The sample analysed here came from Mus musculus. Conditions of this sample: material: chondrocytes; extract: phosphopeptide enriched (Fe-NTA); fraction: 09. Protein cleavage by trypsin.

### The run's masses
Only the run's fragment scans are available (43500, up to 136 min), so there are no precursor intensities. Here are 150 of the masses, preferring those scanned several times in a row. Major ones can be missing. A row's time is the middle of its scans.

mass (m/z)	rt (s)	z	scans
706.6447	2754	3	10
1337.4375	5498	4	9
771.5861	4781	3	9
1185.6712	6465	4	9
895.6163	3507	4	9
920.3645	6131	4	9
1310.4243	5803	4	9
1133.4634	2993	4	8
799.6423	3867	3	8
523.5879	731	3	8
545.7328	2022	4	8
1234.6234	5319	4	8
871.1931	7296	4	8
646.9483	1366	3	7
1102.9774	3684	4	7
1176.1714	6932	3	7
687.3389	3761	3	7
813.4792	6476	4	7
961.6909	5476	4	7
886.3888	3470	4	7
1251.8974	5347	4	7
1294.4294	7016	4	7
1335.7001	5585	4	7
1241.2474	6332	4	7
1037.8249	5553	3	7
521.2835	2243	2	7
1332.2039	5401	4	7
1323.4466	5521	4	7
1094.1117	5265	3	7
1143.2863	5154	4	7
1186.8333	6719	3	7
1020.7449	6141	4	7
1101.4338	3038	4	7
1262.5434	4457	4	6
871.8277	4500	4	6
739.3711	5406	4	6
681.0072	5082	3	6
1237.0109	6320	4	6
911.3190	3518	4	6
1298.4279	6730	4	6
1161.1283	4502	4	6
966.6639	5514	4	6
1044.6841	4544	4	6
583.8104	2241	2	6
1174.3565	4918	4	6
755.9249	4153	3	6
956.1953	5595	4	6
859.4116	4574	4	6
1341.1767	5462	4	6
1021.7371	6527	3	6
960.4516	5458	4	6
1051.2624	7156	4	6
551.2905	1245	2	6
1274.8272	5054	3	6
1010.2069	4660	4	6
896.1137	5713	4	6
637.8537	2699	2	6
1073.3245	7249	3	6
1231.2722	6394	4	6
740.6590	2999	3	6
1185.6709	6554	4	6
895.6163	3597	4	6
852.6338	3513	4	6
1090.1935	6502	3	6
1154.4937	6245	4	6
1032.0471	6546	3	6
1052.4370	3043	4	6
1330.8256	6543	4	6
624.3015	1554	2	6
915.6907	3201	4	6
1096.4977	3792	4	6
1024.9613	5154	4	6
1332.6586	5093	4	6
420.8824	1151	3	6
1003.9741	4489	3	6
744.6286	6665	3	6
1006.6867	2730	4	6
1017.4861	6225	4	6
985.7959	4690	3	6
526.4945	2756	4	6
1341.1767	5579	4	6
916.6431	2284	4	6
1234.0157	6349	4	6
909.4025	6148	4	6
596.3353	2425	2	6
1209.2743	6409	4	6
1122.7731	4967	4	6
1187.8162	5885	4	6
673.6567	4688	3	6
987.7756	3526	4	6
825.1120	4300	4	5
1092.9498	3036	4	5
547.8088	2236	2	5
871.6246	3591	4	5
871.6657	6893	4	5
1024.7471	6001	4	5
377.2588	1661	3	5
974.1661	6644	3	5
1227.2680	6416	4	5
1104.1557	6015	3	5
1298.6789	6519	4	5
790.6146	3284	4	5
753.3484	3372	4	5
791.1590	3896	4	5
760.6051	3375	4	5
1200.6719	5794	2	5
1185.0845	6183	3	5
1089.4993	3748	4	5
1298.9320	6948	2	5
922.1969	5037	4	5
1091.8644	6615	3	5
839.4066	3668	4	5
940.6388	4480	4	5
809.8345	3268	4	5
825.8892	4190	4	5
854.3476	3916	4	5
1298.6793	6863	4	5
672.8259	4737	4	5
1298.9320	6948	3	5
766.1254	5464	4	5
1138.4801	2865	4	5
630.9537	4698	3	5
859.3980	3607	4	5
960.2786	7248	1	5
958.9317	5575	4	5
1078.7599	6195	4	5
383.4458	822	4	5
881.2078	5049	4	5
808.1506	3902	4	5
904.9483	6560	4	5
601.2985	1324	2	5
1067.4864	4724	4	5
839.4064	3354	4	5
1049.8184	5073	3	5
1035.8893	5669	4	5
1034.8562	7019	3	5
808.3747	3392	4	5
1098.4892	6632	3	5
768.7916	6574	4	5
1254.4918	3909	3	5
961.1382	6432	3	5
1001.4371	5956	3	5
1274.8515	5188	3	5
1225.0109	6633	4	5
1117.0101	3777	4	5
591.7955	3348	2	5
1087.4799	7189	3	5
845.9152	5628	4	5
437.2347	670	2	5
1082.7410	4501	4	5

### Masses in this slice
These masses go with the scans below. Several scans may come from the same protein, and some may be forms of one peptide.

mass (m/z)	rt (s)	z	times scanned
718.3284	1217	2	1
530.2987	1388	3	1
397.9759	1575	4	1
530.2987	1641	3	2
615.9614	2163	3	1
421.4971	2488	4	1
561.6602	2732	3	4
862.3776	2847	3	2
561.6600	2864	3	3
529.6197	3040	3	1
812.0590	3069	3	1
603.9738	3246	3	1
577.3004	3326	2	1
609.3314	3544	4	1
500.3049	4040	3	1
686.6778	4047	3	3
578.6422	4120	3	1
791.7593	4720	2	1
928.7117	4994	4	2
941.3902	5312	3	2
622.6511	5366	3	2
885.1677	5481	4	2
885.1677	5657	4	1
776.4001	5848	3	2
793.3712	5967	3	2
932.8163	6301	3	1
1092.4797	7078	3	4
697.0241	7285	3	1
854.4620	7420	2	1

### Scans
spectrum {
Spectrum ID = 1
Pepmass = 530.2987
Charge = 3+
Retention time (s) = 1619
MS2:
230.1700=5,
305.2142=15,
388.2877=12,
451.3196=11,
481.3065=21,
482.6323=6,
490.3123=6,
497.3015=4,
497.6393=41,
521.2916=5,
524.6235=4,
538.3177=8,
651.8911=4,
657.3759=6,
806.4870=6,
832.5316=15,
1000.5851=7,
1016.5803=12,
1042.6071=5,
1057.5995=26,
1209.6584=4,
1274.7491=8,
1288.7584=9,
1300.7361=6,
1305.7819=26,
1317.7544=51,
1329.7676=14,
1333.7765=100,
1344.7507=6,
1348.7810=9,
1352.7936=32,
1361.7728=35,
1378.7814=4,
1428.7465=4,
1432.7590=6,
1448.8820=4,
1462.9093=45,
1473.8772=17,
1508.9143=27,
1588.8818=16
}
Rank 1: [TMTpro]-ERS[Phospho]PQRK[TMTpro] (probable)
Annotated peaks: tag ion 305.2142, y1 451.3196, p-H3PO4+++ 497.6393, p-NH3+++ 524.6235, y4 832.5316, p 1588.8818

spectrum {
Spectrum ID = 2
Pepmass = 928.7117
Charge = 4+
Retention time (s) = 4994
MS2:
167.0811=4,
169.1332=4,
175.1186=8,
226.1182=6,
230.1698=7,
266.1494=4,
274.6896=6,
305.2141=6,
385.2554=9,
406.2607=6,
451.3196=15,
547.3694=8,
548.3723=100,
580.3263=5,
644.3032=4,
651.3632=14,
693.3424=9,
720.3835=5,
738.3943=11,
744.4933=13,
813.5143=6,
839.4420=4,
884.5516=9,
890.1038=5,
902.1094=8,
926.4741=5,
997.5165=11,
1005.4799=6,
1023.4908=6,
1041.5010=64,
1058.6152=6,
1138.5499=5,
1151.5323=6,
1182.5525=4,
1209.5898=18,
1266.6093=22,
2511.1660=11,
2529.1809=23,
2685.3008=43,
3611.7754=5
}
Rank 1: [TMTpro]-TSSASTSDPAGPSYAAATLQASSAASSAS[Phospho]PVPK[TMTpro] (secure)
Annotated peaks: internal PAG 226.1182, y2++ 274.6896, tag ion 305.2141, b1 406.2607, y1 451.3196, y2 548.3723, b3 580.3263, b4 651.3632, b5-H2O 720.3835, b5 738.3943, y4 744.4933, y5-H3PO4 813.5143, b6 839.4420, y6-H3PO4 884.5516, b7 926.4741, b8-H2O 1023.4908, b8 1041.5010, y8-H3PO4 1058.6152, b9 1138.5499, b10 1209.5898, b11 1266.6093

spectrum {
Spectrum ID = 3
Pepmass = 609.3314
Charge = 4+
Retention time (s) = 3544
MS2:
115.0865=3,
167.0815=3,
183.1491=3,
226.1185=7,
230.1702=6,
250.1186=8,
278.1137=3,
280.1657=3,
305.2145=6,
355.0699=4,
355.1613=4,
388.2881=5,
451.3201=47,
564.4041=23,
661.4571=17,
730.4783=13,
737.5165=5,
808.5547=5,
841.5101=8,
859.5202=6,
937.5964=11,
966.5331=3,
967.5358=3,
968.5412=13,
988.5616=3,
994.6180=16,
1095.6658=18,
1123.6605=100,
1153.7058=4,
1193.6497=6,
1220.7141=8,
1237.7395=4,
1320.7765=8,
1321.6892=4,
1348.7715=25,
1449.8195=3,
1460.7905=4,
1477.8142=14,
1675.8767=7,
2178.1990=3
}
Rank 1: [TMTpro]-K[TMTpro]AEGEPQEES[Phospho]PLK[TMTpro] (secure)
Annotated peaks: internal PQ 226.1185, tag ion 305.2145, internal EPQ 355.1613, y1 451.3201, y2 564.4041, y3 661.4571, y4-H3PO4 730.4783, b1 737.5165, b2 808.5547, y5-H3PO4 859.5202, b3 937.5964, y6-H3PO4 988.5616, b4 994.6180, a5 1095.6658, b5 1123.6605, b6 1220.7141, a7 1320.7765, b7 1348.7715, a8 1449.8195, b8-NH3 1460.7905, b8 1477.8142, b10-H3PO4 1675.8767

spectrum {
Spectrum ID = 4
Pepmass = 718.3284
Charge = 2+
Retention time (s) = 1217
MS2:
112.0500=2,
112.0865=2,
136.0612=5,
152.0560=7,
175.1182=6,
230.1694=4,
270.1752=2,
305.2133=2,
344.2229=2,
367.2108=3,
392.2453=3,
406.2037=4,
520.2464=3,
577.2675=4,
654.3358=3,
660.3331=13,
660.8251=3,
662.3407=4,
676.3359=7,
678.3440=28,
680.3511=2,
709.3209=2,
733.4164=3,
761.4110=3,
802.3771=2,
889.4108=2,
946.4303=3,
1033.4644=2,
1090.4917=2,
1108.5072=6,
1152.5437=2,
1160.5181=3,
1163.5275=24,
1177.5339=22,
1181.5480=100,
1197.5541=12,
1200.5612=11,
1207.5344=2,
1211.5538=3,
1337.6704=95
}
Rank 1: [TMTpro]-SGSGS[Phospho]VGNGSSR (favoured) / [TMTpro]-SGS[Phospho]GSVGNGSSR (outside chance)
Same sequence; the site is what is uncertain.
Annotated peaks for the leading candidate: imm(R-NH3) 112.0865, y1 175.1182, tag ion 305.2133, b1 392.2453, y4 406.2037, y5 520.2464, y6 577.2675, b5-H3PO4 662.3407, y7 676.3359, p-H2O++ 709.3209, b6-H3PO4 761.4110, y9-H3PO4 802.3771, y10-H3PO4 889.4108, y11-H3PO4 946.4303

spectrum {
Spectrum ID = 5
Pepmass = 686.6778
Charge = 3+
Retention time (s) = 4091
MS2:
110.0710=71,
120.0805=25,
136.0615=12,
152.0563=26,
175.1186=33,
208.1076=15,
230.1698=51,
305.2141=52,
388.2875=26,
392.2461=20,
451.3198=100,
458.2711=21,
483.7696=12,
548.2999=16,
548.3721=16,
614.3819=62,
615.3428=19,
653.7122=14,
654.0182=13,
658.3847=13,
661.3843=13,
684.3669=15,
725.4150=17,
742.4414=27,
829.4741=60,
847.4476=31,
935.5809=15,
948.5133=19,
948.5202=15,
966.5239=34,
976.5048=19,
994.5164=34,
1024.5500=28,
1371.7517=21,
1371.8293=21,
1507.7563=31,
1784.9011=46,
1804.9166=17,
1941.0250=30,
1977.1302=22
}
Rank 1: [TMTpro]-SSS[Phospho]LEGFHSQYK[TMTpro] (uncertain) / [TMTpro]-SS[Phospho]SLEGFHSQYK[TMTpro] (uncertain)
Same sequence; the site is what is uncertain.
Annotated peaks for the leading candidate: imm(H) 110.0710, imm(F) 120.0805, tag ion 305.2141, b1 392.2461, y1 451.3198, y5++ 483.7696, b3-H3PO4 548.2999, y2 614.3819, p-H3PO4+++ 654.0182, b4-H3PO4 661.3843, y3-NH3 725.4150, y3 742.4414, y4 829.4741, b6-H3PO4 847.4476, y5-H2O 948.5202, y5 966.5239, b7-H3PO4 994.5164

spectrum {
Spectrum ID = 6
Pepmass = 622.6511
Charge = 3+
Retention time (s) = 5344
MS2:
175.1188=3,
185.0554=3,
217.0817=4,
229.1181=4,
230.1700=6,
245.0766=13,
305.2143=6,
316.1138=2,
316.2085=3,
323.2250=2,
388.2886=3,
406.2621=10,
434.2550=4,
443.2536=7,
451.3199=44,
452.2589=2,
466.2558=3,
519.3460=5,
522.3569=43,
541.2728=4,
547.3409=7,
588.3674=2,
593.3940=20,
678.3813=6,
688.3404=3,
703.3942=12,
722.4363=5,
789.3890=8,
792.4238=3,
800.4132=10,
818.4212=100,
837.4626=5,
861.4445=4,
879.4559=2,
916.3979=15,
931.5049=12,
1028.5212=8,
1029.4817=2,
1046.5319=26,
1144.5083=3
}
Rank 1: [TMTpro]-TLS[Phospho]DDLDEAAK[TMTpro] (secure)
Annotated peaks: internal DE-CO 217.0817, internal DL 229.1181, internal DE 245.0766, tag ion 305.2143, internal DEA 316.1138, b1 406.2621, y1 451.3199, b2 519.3460, y2 522.3569, b3-H3PO4 588.3674, y3 593.3940, b4-H3PO4 703.3942, y4 722.4363, b5-H3PO4 818.4212, y5 837.4626, b5 916.3979, b6-H3PO4 931.5049, b6 1029.4817, b7-H3PO4 1046.5319, b7 1144.5083

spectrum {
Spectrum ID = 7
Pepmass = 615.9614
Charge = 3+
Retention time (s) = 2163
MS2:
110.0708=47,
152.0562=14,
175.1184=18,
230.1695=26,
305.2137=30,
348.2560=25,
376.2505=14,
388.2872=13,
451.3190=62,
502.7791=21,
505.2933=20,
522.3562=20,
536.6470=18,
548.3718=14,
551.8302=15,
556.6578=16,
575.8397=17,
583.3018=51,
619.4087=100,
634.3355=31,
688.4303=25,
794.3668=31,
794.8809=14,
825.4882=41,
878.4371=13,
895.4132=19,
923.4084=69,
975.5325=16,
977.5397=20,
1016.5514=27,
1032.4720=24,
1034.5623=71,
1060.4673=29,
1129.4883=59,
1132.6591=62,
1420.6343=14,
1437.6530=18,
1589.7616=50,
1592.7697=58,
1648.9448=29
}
Rank 1: [TMTpro]-AEEC[Carbamidomethyl]EHS[Phospho]PAK[TMTpro] (secure)
Annotated peaks: imm(H) 110.0708, tag ion 305.2137, a1 348.2560, b1 376.2505, y1 451.3190, b2 505.2933, y2 522.3562, p-H3PO4+++ 583.3018, y3 619.4087, b3 634.3355, y4-H3PO4 688.4303, b4 794.3668, y5-H3PO4 825.4882, a5 895.4132, b5 923.4084, a6 1032.4720, b6 1060.4673, b7-H3PO4 1129.4883

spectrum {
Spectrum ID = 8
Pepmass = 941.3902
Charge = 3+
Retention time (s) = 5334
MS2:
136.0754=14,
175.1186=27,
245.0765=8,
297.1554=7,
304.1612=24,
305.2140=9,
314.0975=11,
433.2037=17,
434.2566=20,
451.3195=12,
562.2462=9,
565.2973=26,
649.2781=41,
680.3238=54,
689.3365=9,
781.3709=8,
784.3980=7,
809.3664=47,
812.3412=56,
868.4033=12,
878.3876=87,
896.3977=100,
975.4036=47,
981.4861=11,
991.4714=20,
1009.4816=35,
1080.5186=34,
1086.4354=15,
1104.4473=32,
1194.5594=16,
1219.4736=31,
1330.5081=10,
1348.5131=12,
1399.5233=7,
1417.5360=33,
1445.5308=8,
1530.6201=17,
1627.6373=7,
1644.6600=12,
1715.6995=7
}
Rank 1: [TMTpro]-EMDESLANLS[Phospho]EDEYYSEEER (secure)
Annotated peaks: imm(Y) 136.0754, y1 175.1186, internal DE 245.0765, y2 304.1612, tag ion 305.2140, y3 433.2037, b1 434.2566, y4 562.2462, b2 565.2973, y5 649.2781, b3 680.3238, a4 781.3709, b4 809.3664, y6 812.3412, a5 868.4033, b5-H2O 878.3876, b5 896.3977, y7 975.4036, a6 981.4861, b6-H2O 991.4714, b6 1009.4816, b7 1080.5186, y8-H2O 1086.4354, y8 1104.4473, b8 1194.5594, y9 1219.4736, y10-H2O 1330.5081, y10 1348.5131, y11-H3PO4 1417.5360, y12-H3PO4 1530.6201, y13-H3PO4 1644.6600, y14-H3PO4 1715.6995

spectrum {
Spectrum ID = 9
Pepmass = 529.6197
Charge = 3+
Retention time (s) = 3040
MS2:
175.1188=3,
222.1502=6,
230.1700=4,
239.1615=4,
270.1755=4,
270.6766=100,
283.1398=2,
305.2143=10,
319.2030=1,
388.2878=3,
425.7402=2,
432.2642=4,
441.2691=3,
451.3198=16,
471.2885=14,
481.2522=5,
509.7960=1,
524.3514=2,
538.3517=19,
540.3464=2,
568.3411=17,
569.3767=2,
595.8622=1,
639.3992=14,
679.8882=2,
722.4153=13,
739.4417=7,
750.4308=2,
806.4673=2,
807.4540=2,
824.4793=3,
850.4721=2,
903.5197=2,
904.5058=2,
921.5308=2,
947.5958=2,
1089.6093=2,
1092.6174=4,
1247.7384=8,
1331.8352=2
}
Rank 1: [TMTpro]-PS[Phospho]PPGQTSK[TMTpro] (secure)
Annotated peaks: internal PGQ 283.1398, tag ion 305.2143, y1 451.3198, b2-H3PO4 471.2885, y7++ 509.7960, y2 538.3517, b3-H3PO4 568.3411, y3 639.3992, b5-H3PO4 722.4153, y4-NH3 750.4308, y5-H2O 806.4673, y5-NH3 807.4540, y5 824.4793, b6-H3PO4 850.4721, y6-H2O 903.5197, y6-NH3 904.5058, y6 921.5308

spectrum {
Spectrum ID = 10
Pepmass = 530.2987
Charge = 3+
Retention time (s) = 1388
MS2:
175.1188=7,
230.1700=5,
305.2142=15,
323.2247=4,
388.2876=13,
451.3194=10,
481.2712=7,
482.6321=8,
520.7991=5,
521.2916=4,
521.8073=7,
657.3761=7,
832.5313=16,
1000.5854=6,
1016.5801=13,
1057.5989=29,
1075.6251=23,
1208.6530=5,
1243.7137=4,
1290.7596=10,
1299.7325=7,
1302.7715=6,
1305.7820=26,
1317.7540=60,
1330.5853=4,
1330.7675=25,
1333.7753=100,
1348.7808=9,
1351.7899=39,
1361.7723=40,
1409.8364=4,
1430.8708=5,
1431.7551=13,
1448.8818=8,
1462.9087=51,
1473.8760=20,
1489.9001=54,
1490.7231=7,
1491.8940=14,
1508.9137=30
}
Rank 1: [TMTpro]-ERS[Phospho]PQRK[TMTpro] (probable)
Annotated peaks: tag ion 305.2142, y1 451.3194, b6-H3PO4++ 520.7991, y4 832.5313

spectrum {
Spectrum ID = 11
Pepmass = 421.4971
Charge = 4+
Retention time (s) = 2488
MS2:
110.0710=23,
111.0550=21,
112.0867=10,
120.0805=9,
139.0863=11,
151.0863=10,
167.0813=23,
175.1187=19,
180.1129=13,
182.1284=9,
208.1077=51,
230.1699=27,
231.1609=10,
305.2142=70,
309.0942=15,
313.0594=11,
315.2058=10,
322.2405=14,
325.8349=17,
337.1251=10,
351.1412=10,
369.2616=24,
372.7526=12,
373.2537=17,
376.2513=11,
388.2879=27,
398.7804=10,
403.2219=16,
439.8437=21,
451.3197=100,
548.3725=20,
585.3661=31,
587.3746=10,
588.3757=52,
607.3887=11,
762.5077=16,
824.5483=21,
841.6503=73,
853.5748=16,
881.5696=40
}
Rank 1: [TMTpro]-K[TMTpro]SGSS[Phospho]PK[TMTpro] (favoured) / [TMTpro]-K[TMTpro]SGS[Phospho]SPK[TMTpro] (outside chance)
Same sequence; the site is what is uncertain.
Annotated peaks for the leading candidate: tag ion 305.2142, b1++ 369.2616, y1 451.3197, y2 548.3725, b2 824.5483, a3 853.5748, b3 881.5696

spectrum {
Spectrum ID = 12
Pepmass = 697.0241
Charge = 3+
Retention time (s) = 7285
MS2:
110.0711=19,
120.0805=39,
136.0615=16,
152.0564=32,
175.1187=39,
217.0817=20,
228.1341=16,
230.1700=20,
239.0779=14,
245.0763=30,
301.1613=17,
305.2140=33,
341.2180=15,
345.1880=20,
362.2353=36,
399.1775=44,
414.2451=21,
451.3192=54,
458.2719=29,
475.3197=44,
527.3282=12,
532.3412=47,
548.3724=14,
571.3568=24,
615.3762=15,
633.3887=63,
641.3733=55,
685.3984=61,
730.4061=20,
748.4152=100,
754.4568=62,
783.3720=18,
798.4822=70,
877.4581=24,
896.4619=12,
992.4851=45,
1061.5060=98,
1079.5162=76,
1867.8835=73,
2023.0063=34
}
Rank 1: [TMTpro]-GLGTDEDSILNLLTS[Phospho]R via the M+1 peak (probable) / [TMTpro]-GLGTDEDSILNLLT[Phospho]SR via the M+1 peak (outside chance)
Same sequence; the site is what is uncertain.
Annotated peaks for the leading candidate: y1 175.1187, internal TD 217.0817, internal LN 228.1341, internal DE 245.0763, tag ion 305.2140, internal ILN 341.2180, y3-H3PO4 345.1880, b1 362.2353, y4-H3PO4 458.2719, b2 475.3197, b3 532.3412, y5-H3PO4 571.3568, b4-H2O 615.3762, b4 633.3887, y6-H3PO4 685.3984, b5-H2O 730.4061, b5 748.4152, y6 783.3720, y7-H3PO4 798.4822, b6 877.4581, y7 896.4619, b7 992.4851, b8-H2O 1061.5060, b8 1079.5162

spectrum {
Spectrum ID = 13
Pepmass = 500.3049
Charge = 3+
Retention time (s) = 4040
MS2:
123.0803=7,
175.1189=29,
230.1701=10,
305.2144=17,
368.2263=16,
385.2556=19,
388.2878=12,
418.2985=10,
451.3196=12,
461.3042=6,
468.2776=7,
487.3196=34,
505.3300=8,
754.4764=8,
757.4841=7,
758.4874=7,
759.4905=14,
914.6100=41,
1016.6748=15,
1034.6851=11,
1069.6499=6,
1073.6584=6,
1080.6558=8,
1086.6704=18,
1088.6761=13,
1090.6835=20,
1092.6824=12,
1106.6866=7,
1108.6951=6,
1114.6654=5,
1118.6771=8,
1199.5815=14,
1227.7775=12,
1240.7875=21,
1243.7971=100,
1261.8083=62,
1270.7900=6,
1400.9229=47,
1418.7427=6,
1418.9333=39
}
Rank 1: [TMTpro]-LS[Phospho]PK[TMTpro]PLR (favoured)
Annotated peaks: y1 175.1189, tag ion 305.2144, y3-NH3 368.2263, y3 385.2556, b1 418.2985, b2-H3PO4 487.3196, y5 914.6100, b4-H3PO4 1016.6748

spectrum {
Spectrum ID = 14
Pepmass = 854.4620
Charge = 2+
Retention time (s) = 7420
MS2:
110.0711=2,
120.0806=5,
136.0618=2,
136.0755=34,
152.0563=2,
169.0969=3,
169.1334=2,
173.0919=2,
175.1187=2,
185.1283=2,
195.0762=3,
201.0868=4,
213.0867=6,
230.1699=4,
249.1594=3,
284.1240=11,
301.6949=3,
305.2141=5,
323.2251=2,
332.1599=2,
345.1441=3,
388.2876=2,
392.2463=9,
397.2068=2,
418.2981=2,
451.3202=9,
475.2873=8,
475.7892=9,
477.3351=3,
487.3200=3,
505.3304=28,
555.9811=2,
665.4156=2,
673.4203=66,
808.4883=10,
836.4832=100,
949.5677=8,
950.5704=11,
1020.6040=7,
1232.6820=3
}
Rank 1: [TMTpro]-SIPAYLAETLYY (secure)
Annotated peaks: imm(Y) 136.0755, internal PA 169.0969, internal AE-CO 173.0919, internal LA 185.1283, internal AE 201.0868, tag ion 305.2141, internal PAY 332.1599, y2 345.1441, b1 392.2463, a2 477.3351, b2-H2O 487.3200, b2 505.3304, b4 673.4203, a5 808.4883, b5 836.4832, b6 949.5677, b7 1020.6040, b9-H2O 1232.6820

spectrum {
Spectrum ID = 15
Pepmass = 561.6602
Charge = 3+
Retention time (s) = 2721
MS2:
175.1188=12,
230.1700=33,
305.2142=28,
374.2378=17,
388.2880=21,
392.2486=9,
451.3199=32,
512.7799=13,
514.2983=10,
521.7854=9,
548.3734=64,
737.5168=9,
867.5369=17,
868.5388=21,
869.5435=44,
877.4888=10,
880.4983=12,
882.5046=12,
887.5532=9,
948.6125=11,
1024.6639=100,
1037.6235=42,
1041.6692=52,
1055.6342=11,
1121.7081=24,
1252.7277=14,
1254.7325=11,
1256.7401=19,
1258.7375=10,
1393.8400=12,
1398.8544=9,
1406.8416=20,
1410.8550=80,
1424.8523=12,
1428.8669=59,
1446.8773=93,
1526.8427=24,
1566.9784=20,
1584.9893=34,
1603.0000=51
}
Rank 1: [TMTpro]-K[TMTpro]SGSS[Phospho]PK[TMTpro] (favoured) / [TMTpro]-K[TMTpro]SGS[Phospho]SPK[TMTpro] (outside chance)
Same sequence; the site is what is uncertain.
Annotated peaks for the leading candidate: tag ion 305.2142, y1 451.3199, y2 548.3734, b1 737.5168, b5-H3PO4 1037.6235

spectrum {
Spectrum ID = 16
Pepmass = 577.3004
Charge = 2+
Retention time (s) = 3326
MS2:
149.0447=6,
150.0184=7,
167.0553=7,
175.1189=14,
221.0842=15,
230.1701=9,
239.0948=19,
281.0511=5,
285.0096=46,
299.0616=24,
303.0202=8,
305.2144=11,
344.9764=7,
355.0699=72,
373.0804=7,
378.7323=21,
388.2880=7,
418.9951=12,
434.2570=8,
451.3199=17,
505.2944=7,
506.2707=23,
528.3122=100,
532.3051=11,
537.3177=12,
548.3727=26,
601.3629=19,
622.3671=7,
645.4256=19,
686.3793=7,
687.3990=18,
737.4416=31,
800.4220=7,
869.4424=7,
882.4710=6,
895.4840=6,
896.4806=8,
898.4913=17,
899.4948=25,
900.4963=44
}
Rank 1: [TMTpro]-EALS[Phospho]PPR (secure)
Annotated peaks: y1 175.1189, tag ion 305.2144, b1 434.2570, b2 505.2944, p-H3PO4++ 528.3122, y6-H3PO4 622.3671, b4-H3PO4 687.3990

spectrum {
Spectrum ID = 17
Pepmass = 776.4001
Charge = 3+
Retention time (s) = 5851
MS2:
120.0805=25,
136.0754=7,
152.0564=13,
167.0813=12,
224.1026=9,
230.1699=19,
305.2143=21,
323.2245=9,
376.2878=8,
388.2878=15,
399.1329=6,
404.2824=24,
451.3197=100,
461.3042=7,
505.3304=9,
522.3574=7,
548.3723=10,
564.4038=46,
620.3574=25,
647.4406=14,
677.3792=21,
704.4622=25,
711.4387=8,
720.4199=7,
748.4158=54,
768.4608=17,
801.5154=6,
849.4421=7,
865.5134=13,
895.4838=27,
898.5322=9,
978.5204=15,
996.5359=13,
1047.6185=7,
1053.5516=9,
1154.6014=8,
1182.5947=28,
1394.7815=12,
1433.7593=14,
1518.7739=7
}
Rank 1: [TMTpro]-VTN[Deamidated]GAFT[Phospho]GEISPGM[Oxidation]IK[TMTpro] (favoured)
Annotated peaks: imm(F) 120.0805, tag ion 305.2143, a1 376.2878, b1 404.2824, y1 451.3197, b2 505.3304, y2 564.4038, b3 620.3574, y3-CH4SO 647.4406, b4 677.3792, y4-CH4SO 704.4622, y3 711.4387, a5 720.4199, b5 748.4158, y4 768.4608, y5-CH4SO 801.5154, y5 865.5134, b6 895.4838, b7-H3PO4 978.5204, y7-H2O 1047.6185, b13-H3PO4 1518.7739

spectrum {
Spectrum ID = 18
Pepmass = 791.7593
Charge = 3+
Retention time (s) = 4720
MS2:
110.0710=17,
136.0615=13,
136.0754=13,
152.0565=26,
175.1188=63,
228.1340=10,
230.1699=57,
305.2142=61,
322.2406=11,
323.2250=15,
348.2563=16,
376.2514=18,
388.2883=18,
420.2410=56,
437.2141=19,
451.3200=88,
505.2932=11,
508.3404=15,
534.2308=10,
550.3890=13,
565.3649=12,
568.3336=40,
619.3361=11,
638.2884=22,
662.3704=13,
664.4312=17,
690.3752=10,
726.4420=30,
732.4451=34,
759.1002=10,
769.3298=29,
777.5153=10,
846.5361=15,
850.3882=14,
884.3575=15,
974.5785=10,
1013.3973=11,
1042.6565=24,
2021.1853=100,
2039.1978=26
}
Rank 1: [TMTpro]-AEEK[TMTpro]S[Phospho]PVS[Phospho]INVK[TMTpro] (secure)
Annotated peaks: tag ion 305.2142, a1 348.2563, b1 376.2514, y1 451.3200, b2 505.2932, y2 550.3890, b5-H3PO4++ 568.3336, y3 664.4312, p-H3PO4+++ 759.1002, y4 777.5153, y5-H3PO4 846.5361, y7-H3PO4 1042.6565

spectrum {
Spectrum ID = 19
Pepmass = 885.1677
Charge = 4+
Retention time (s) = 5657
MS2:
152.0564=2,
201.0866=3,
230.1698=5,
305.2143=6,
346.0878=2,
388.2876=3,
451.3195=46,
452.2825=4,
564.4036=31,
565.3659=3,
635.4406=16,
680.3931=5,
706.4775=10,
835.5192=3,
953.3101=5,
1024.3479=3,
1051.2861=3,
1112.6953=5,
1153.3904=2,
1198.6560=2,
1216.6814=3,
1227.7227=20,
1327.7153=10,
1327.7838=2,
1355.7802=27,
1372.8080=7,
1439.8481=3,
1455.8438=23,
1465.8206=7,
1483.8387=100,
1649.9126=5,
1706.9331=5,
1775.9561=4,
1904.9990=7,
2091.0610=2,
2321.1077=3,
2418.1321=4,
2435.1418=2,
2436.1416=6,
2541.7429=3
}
Rank 1: [TMTpro]-FIDK[TMTpro]DQQPS[Phospho]GS[Phospho]EGEDDDAEAALK[TMTpro] (secure)
Annotated peaks: internal AE 201.0866, tag ion 305.2143, internal DDD 346.0878, y1 451.3195, b1 452.2825, y2 564.4036, b2 565.3659, y3 635.4406, b3 680.3931, y4 706.4775, y5 835.5192, b4 1112.6953, b5 1227.7227, a6 1327.7838, b6 1355.7802, a7 1455.8438, b7-H2O 1465.8206, b7 1483.8387, b9-H3PO4 1649.9126, b10-H3PO4 1706.9331

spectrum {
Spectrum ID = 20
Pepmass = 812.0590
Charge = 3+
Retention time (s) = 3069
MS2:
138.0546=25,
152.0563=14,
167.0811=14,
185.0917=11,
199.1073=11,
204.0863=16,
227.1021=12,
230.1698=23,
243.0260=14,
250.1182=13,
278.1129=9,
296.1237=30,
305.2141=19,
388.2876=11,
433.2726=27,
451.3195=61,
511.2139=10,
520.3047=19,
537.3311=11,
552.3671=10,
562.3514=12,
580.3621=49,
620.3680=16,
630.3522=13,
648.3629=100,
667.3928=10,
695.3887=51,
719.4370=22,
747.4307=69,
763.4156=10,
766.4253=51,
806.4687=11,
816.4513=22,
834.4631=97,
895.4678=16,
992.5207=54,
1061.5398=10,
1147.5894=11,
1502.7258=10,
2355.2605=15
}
Rank 1: [TMTpro]-GASQVSPSEQS[Phospho]PEADEK[TMTpro] (secure)
Annotated peaks: internal SP-H2O 167.0811, internal SP 185.0917, internal PE-CO 199.1073, internal PE 227.1021, tag ion 305.2141, b2 433.2726, y1 451.3195, b3 520.3047, y2-H2O 562.3514, y2 580.3621, a4 620.3680, b4-H2O 630.3522, b4 648.3629, y3 695.3887, a5 719.4370, b5 747.4307, y4 766.4253, a6 806.4687, b6-H2O 816.4513, b6 834.4631, y5 895.4678, y6 992.5207, y7-H3PO4 1061.5398, b9 1147.5894, y11-H3PO4 1502.7258

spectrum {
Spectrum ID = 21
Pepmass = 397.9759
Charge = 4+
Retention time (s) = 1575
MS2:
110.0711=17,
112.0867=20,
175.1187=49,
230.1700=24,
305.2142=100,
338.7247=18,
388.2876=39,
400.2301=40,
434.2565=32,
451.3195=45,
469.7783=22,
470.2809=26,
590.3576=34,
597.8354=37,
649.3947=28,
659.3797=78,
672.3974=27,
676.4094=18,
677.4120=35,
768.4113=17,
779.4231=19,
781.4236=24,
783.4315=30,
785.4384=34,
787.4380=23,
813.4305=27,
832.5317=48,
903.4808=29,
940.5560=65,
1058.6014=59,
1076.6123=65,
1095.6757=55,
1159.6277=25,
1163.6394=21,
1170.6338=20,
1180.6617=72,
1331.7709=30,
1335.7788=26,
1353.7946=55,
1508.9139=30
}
Rank 1: [TMTpro]-ERS[Phospho]PQRK[TMTpro] (secure)
Annotated peaks: imm(R-NH3) 112.0867, tag ion 305.2142, b1 434.2565, y1 451.3195, b2 590.3576, b3-H3PO4 659.3797, y4 832.5317

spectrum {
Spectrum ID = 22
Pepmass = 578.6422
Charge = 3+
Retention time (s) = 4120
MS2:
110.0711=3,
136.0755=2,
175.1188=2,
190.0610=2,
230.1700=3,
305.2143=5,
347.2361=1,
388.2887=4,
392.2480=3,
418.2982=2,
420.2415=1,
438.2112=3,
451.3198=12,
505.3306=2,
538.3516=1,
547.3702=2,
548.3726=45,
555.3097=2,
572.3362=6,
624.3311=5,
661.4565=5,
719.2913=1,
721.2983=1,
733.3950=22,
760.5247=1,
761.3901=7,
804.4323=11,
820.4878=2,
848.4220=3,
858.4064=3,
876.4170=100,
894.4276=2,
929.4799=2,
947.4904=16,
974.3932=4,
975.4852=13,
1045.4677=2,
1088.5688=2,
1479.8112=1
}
Rank 1: [TMTpro]-SYS[Phospho]HDVLPK[TMTpro] (secure)
Annotated peaks: imm(H) 110.0711, imm(Y) 136.0755, tag ion 305.2143, b1 392.2480, y1 451.3198, y2 548.3726, b2 555.3097, b3-H3PO4 624.3311, y3 661.4565, y4 760.5247, b4-H3PO4 761.3901, b5-H3PO4 876.4170, b5 974.3932, b6-H3PO4 975.4852, b7-H3PO4 1088.5688

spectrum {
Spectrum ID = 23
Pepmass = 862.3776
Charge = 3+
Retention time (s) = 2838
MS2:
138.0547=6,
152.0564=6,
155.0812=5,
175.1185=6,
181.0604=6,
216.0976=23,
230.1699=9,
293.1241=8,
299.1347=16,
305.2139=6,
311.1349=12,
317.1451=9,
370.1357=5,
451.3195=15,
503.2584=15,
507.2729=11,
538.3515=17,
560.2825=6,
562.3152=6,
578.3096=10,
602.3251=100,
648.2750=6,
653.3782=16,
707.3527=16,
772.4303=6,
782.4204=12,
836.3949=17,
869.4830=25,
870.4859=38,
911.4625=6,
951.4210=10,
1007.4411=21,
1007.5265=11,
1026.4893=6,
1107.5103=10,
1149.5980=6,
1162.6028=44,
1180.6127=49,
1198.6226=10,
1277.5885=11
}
Rank 1: [TMTpro]-SQS[Phospho]PAASDC[Carbamidomethyl]SSSSSSASLPSSGR via the M+1 peak (outside chance) / [TMTpro]-GERHGS[Phospho]SSGSSSHYGQHGSGSR (outside chance) / [TMTpro]-S[Phospho]QSPAASDC[Carbamidomethyl]SSSSSSASLPSSGR via the M+1 peak (outside chance)
Annotated peaks for the leading candidate: y1 175.1185, tag ion 305.2139, y5 503.2584, b10-H3PO4 1277.5885

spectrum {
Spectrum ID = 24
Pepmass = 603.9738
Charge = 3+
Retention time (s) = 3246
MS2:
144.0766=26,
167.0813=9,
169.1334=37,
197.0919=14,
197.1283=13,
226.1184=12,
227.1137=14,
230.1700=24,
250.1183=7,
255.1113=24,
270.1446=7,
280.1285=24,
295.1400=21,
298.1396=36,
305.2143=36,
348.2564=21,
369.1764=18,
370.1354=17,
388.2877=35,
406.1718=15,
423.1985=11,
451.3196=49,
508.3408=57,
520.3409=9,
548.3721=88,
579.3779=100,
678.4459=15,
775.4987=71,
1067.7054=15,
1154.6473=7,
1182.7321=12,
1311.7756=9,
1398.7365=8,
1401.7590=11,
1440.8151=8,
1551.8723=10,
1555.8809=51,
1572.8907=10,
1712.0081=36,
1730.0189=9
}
Rank 1: [Acetyl]-ATTAQQS[Phospho]PQPVAGK[TMTpro] (favoured) / [Acetyl]-AT[Phospho]TAQQSPQPVAGK[TMTpro] (outside chance) / [Acetyl]-ATT[Phospho]AQQSPQPVAGK[TMTpro] (outside chance)
Same sequence; the site is what is uncertain.
Annotated peaks for the leading candidate: b2-H2O 197.0919, b3-H2O 298.1396, tag ion 305.2143, b4-H2O 369.1764, y1 451.3196, y2 508.3408, y3 579.3779, y4 678.4459, y5 775.4987

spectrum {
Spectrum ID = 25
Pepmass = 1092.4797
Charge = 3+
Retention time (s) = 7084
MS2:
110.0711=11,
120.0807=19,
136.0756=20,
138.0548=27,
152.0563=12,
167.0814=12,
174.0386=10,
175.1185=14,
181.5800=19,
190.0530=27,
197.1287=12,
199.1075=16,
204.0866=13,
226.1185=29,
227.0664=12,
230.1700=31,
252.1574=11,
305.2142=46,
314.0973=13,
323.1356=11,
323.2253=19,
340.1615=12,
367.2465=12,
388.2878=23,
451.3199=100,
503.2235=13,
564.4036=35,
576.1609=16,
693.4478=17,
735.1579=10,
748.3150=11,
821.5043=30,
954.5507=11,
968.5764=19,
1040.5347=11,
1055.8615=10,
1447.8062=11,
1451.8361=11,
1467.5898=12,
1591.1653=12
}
Rank 1: unidentified

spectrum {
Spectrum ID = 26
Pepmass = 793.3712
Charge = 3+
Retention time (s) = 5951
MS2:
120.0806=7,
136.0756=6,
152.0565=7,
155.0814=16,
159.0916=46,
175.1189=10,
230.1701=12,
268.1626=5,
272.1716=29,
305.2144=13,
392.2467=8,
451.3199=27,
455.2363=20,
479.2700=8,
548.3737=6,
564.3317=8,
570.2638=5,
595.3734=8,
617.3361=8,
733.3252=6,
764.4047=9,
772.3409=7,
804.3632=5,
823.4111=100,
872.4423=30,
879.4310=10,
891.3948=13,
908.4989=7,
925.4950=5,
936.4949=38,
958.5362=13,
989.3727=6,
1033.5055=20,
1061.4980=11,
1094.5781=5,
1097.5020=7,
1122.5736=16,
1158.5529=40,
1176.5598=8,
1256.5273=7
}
Rank 1: [TMTpro]-SATSGDIWPGLSAYDNS[Phospho]PR (secure)
Annotated peaks: imm(Y) 136.0756, internal PG 155.0814, imm(W) 159.0916, y1 175.1189, y2 272.1716, tag ion 305.2144, b1 392.2467, y4-H3PO4 455.2363, b3 564.3317, y5-H3PO4 570.2638, y6-H3PO4 733.3252, y7-H3PO4 804.3632, b6 823.4111, y8-H3PO4 891.3948, a7 908.4989, b7 936.4949, y8 989.3727, y10-H3PO4 1061.4980, a8 1094.5781, b8 1122.5736, y11-H3PO4 1158.5529, y11 1256.5273

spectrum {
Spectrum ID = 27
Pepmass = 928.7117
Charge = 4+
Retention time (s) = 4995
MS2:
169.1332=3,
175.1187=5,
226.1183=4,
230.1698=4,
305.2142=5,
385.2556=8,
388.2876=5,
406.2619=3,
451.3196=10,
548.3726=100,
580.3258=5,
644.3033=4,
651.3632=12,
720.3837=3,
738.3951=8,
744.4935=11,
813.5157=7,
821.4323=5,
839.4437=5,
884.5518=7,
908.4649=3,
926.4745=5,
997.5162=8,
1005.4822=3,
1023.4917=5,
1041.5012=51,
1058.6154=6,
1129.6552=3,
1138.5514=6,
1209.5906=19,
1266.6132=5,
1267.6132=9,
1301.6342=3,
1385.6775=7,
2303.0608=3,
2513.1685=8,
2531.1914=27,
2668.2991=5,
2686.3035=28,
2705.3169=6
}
Same precursor as scan 2 and at about the same time. Shared peaks include scan 2's b7, b8, b9, b10, b11, y1, y2 and y4.
Rank 1: [TMTpro]-TSSASTSDPAGPSYAAATLQASSAASSAS[Phospho]PVPK[TMTpro] (secure)
Annotated peaks: internal PAG 226.1183, tag ion 305.2142, b1 406.2619, y1 451.3196, y2 548.3726, b3 580.3258, b4 651.3632, b5-H2O 720.3837, b5 738.3951, y4 744.4935, y5-H3PO4 813.5157, b6-H2O 821.4323, b6 839.4437, y6-H3PO4 884.5518, b7-H2O 908.4649, b7 926.4745, b8-H2O 1023.4917, b8 1041.5012, y8-H3PO4 1058.6154, y9-H3PO4 1129.6552, b9 1138.5514, b10 1209.5906, b11 1266.6132

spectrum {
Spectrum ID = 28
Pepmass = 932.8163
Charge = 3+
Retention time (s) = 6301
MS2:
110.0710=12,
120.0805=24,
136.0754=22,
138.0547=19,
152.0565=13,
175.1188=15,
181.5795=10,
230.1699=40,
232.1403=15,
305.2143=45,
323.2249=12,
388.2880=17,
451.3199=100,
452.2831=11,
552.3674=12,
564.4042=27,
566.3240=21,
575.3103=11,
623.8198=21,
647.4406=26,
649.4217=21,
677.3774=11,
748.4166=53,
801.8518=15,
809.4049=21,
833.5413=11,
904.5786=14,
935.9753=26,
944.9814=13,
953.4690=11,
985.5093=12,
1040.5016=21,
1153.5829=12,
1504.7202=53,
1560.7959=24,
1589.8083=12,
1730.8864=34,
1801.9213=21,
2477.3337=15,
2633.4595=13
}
Rank 1: [TMTpro]-SNS[Phospho]GRELTDEEILASVM[Oxidation]IK[TMTpro] (uncertain) / [TMTpro]-S[Phospho]NSGRELTDEEILASVM[Oxidation]IK[TMTpro] (outside chance) / [TMTpro]-SNSGRELT[Phospho]DEEILASVM[Oxidation]IK[TMTpro] (outside chance)
Same sequence; the site is what is uncertain.
Annotated peaks for the leading candidate: tag ion 305.2143, y1 451.3199, y2 564.4042, b3-H3PO4 575.3103, b9-H3PO4++ 623.8198, y3-CH4SO 647.4406, b11++ 801.8518, b12-H3PO4++ 809.4049, y5-CH4SO 833.5413, y6-CH4SO 904.5786, b15-H3PO4++ 944.9814, b11-H3PO4 1504.7202, b13-H3PO4 1730.8864, b14-H3PO4 1801.9213

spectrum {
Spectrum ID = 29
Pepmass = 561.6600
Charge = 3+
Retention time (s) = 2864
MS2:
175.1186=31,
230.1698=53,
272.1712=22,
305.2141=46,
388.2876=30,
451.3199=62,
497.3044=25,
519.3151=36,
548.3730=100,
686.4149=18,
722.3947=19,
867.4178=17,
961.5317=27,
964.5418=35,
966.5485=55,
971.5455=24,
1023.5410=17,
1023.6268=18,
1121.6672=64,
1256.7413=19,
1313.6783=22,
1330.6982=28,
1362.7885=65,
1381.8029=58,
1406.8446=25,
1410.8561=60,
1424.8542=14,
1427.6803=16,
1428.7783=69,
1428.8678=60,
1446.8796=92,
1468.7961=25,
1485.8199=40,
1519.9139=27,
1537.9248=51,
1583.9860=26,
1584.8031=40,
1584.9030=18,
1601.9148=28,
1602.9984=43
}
Rank 1: [TMTpro]-K[TMTpro]SGSS[Phospho]PK[TMTpro] (favoured) / [TMTpro]-K[TMTpro]SGS[Phospho]SPK[TMTpro] (outside chance)
Same sequence; the site is what is uncertain.
Annotated peaks for the leading candidate: tag ion 305.2141, y1 451.3199, b5-H3PO4++ 519.3151, y2 548.3730

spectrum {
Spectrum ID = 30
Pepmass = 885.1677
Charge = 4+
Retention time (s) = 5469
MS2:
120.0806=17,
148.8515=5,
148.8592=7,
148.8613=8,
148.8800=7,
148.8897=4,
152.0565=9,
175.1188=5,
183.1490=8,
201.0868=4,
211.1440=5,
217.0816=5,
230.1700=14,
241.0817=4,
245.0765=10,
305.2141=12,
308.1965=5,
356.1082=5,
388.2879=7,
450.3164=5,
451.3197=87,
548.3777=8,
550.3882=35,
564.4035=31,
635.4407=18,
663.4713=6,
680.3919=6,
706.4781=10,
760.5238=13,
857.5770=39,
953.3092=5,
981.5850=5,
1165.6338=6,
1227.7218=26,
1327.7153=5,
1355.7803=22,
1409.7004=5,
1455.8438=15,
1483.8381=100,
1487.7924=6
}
Same precursor as scan 19, but 3 min earlier. Shared peaks include scan 19's b3, b5, b6, b7, y1, y2, y3 and y4.
Rank 1: [TMTpro]-FIDK[TMTpro]DQQPS[Phospho]GS[Phospho]EGEDDDAEAALK[TMTpro] (probable)
Annotated peaks: imm(F) 120.0806, internal AE 201.0868, internal ED-CO 217.0816, internal ED 245.0765, tag ion 305.2141, y1 451.3197, y2 564.4035, y3 635.4407, b3 680.3919, y4 706.4781, b5 1227.7218, b6 1355.7803, a7 1455.8438, b7 1483.8381

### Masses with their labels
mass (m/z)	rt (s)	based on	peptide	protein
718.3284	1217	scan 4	[TMTpro]-SGSGS[Phospho]VGNGSSR (site uncertain)	Bclaf1
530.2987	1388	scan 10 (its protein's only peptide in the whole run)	[TMTpro]-ERS[Phospho]PQRK[TMTpro]	Ccar1 (rests on one peptide)
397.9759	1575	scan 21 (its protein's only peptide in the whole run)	[TMTpro]-ERS[Phospho]PQRK[TMTpro]	Ccar1 (rests on one peptide)
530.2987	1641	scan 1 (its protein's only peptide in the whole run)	[TMTpro]-ERS[Phospho]PQRK[TMTpro]	Ccar1 (rests on one peptide)
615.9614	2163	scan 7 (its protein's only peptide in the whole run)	[TMTpro]-AEEC[Carbamidomethyl]EHS[Phospho]PAK[TMTpro]	Chd7 (rests on one peptide)
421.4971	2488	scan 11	[TMTpro]-K[TMTpro]SGSS[Phospho]PK[TMTpro] (site uncertain)	Bclaf1
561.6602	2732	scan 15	[TMTpro]-K[TMTpro]SGSS[Phospho]PK[TMTpro] (site uncertain)	Bclaf1
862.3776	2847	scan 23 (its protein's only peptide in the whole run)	[TMTpro]-SQS[Phospho]PAASDC[Carbamidomethyl]SSSSSSASLPSSGR via the M+1 peak (only a guess)	Bag3, if the peptide is right (rests on one peptide)
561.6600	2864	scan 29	[TMTpro]-K[TMTpro]SGSS[Phospho]PK[TMTpro] (site uncertain)	Bclaf1
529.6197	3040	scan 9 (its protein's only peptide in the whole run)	[TMTpro]-PS[Phospho]PPGQTSK[TMTpro]	Tgfb1i1 (rests on one peptide)
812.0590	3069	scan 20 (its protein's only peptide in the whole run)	[TMTpro]-GASQVSPSEQS[Phospho]PEADEK[TMTpro]	Ttc3 (rests on one peptide)
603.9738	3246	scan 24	[Acetyl]-ATTAQQS[Phospho]PQPVAGK[TMTpro] (site uncertain)	Thumpd1
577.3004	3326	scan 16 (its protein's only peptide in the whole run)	[TMTpro]-EALS[Phospho]PPR	Mbd4 (rests on one peptide)
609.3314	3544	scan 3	[TMTpro]-K[TMTpro]AEGEPQEES[Phospho]PLK[TMTpro]	Bclaf1
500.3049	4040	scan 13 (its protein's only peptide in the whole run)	[TMTpro]-LS[Phospho]PK[TMTpro]PLR (uncertain)	Plekhf1, if the peptide is right (rests on one peptide)
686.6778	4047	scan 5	[TMTpro]-SSS[Phospho]LEGFHSQYK[TMTpro] (site uncertain)	Gab1
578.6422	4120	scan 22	[TMTpro]-SYS[Phospho]HDVLPK[TMTpro]	Gab1
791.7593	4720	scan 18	[TMTpro]-AEEK[TMTpro]S[Phospho]PVS[Phospho]INVK[TMTpro]	Ccnl1
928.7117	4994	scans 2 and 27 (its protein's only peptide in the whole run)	[TMTpro]-TSSASTSDPAGPSYAAATLQASSAASSAS[Phospho]PVPK[TMTpro]	Xrcc1 (rests on one peptide)
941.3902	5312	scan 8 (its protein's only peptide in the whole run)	[TMTpro]-EMDESLANLS[Phospho]EDEYYSEEER	Kdm1a (rests on one peptide)
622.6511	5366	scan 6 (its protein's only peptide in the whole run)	[TMTpro]-TLS[Phospho]DDLDEAAK[TMTpro]	Nat10 (rests on one peptide)
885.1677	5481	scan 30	[TMTpro]-FIDK[TMTpro]DQQPS[Phospho]GS[Phospho]EGEDDDAEAALK[TMTpro]	Thumpd1
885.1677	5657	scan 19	[TMTpro]-FIDK[TMTpro]DQQPS[Phospho]GS[Phospho]EGEDDDAEAALK[TMTpro]	Thumpd1
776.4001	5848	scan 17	[TMTpro]-VTN[Deamidated]GAFT[Phospho]GEISPGM[Oxidation]IK[TMTpro] (uncertain)	Tpi1, if the peptide is right
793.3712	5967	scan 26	[TMTpro]-SATSGDIWPGLSAYDNS[Phospho]PR	Bclaf1
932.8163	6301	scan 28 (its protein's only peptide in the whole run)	[TMTpro]-SNS[Phospho]GRELTDEEILASVM[Oxidation]IK[TMTpro] (site uncertain)	Wdr44 (rests on one peptide)
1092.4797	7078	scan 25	not assigned	-
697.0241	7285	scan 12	[TMTpro]-GLGTDEDSILNLLTS[Phospho]R via the M+1 peak (site uncertain)	Anxa5
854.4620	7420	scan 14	[TMTpro]-SIPAYLAETLYY	Anxa5

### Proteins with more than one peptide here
- Scans 3, 4, 11, 15, 26 and 29: 4 peptides of Bcl-2-associated transcription factor 1 (Bclaf1, Q8K019). These scans cover residues 168-180, 205-223, 271-282 and 879-885 of its 919 residues.
- Scans 5 and 22: 2 peptides of GRB2-associated-binding protein 1 (Gab1, Q9QYY0). These scans cover residues 264-272 and 418-429 of its 695 residues.
- Scans 12 and 14: 2 peptides of Annexin A5 (Anxa5, P48036). These scans cover residues 28-43 and 244-255 of its 319 residues.
- Scans 19, 24 and 30: 2 peptides of THUMP domain-containing protein 1 (Thumpd1, Q99J36). These scans cover residues 2-15 and 78-100 of its 350 residues.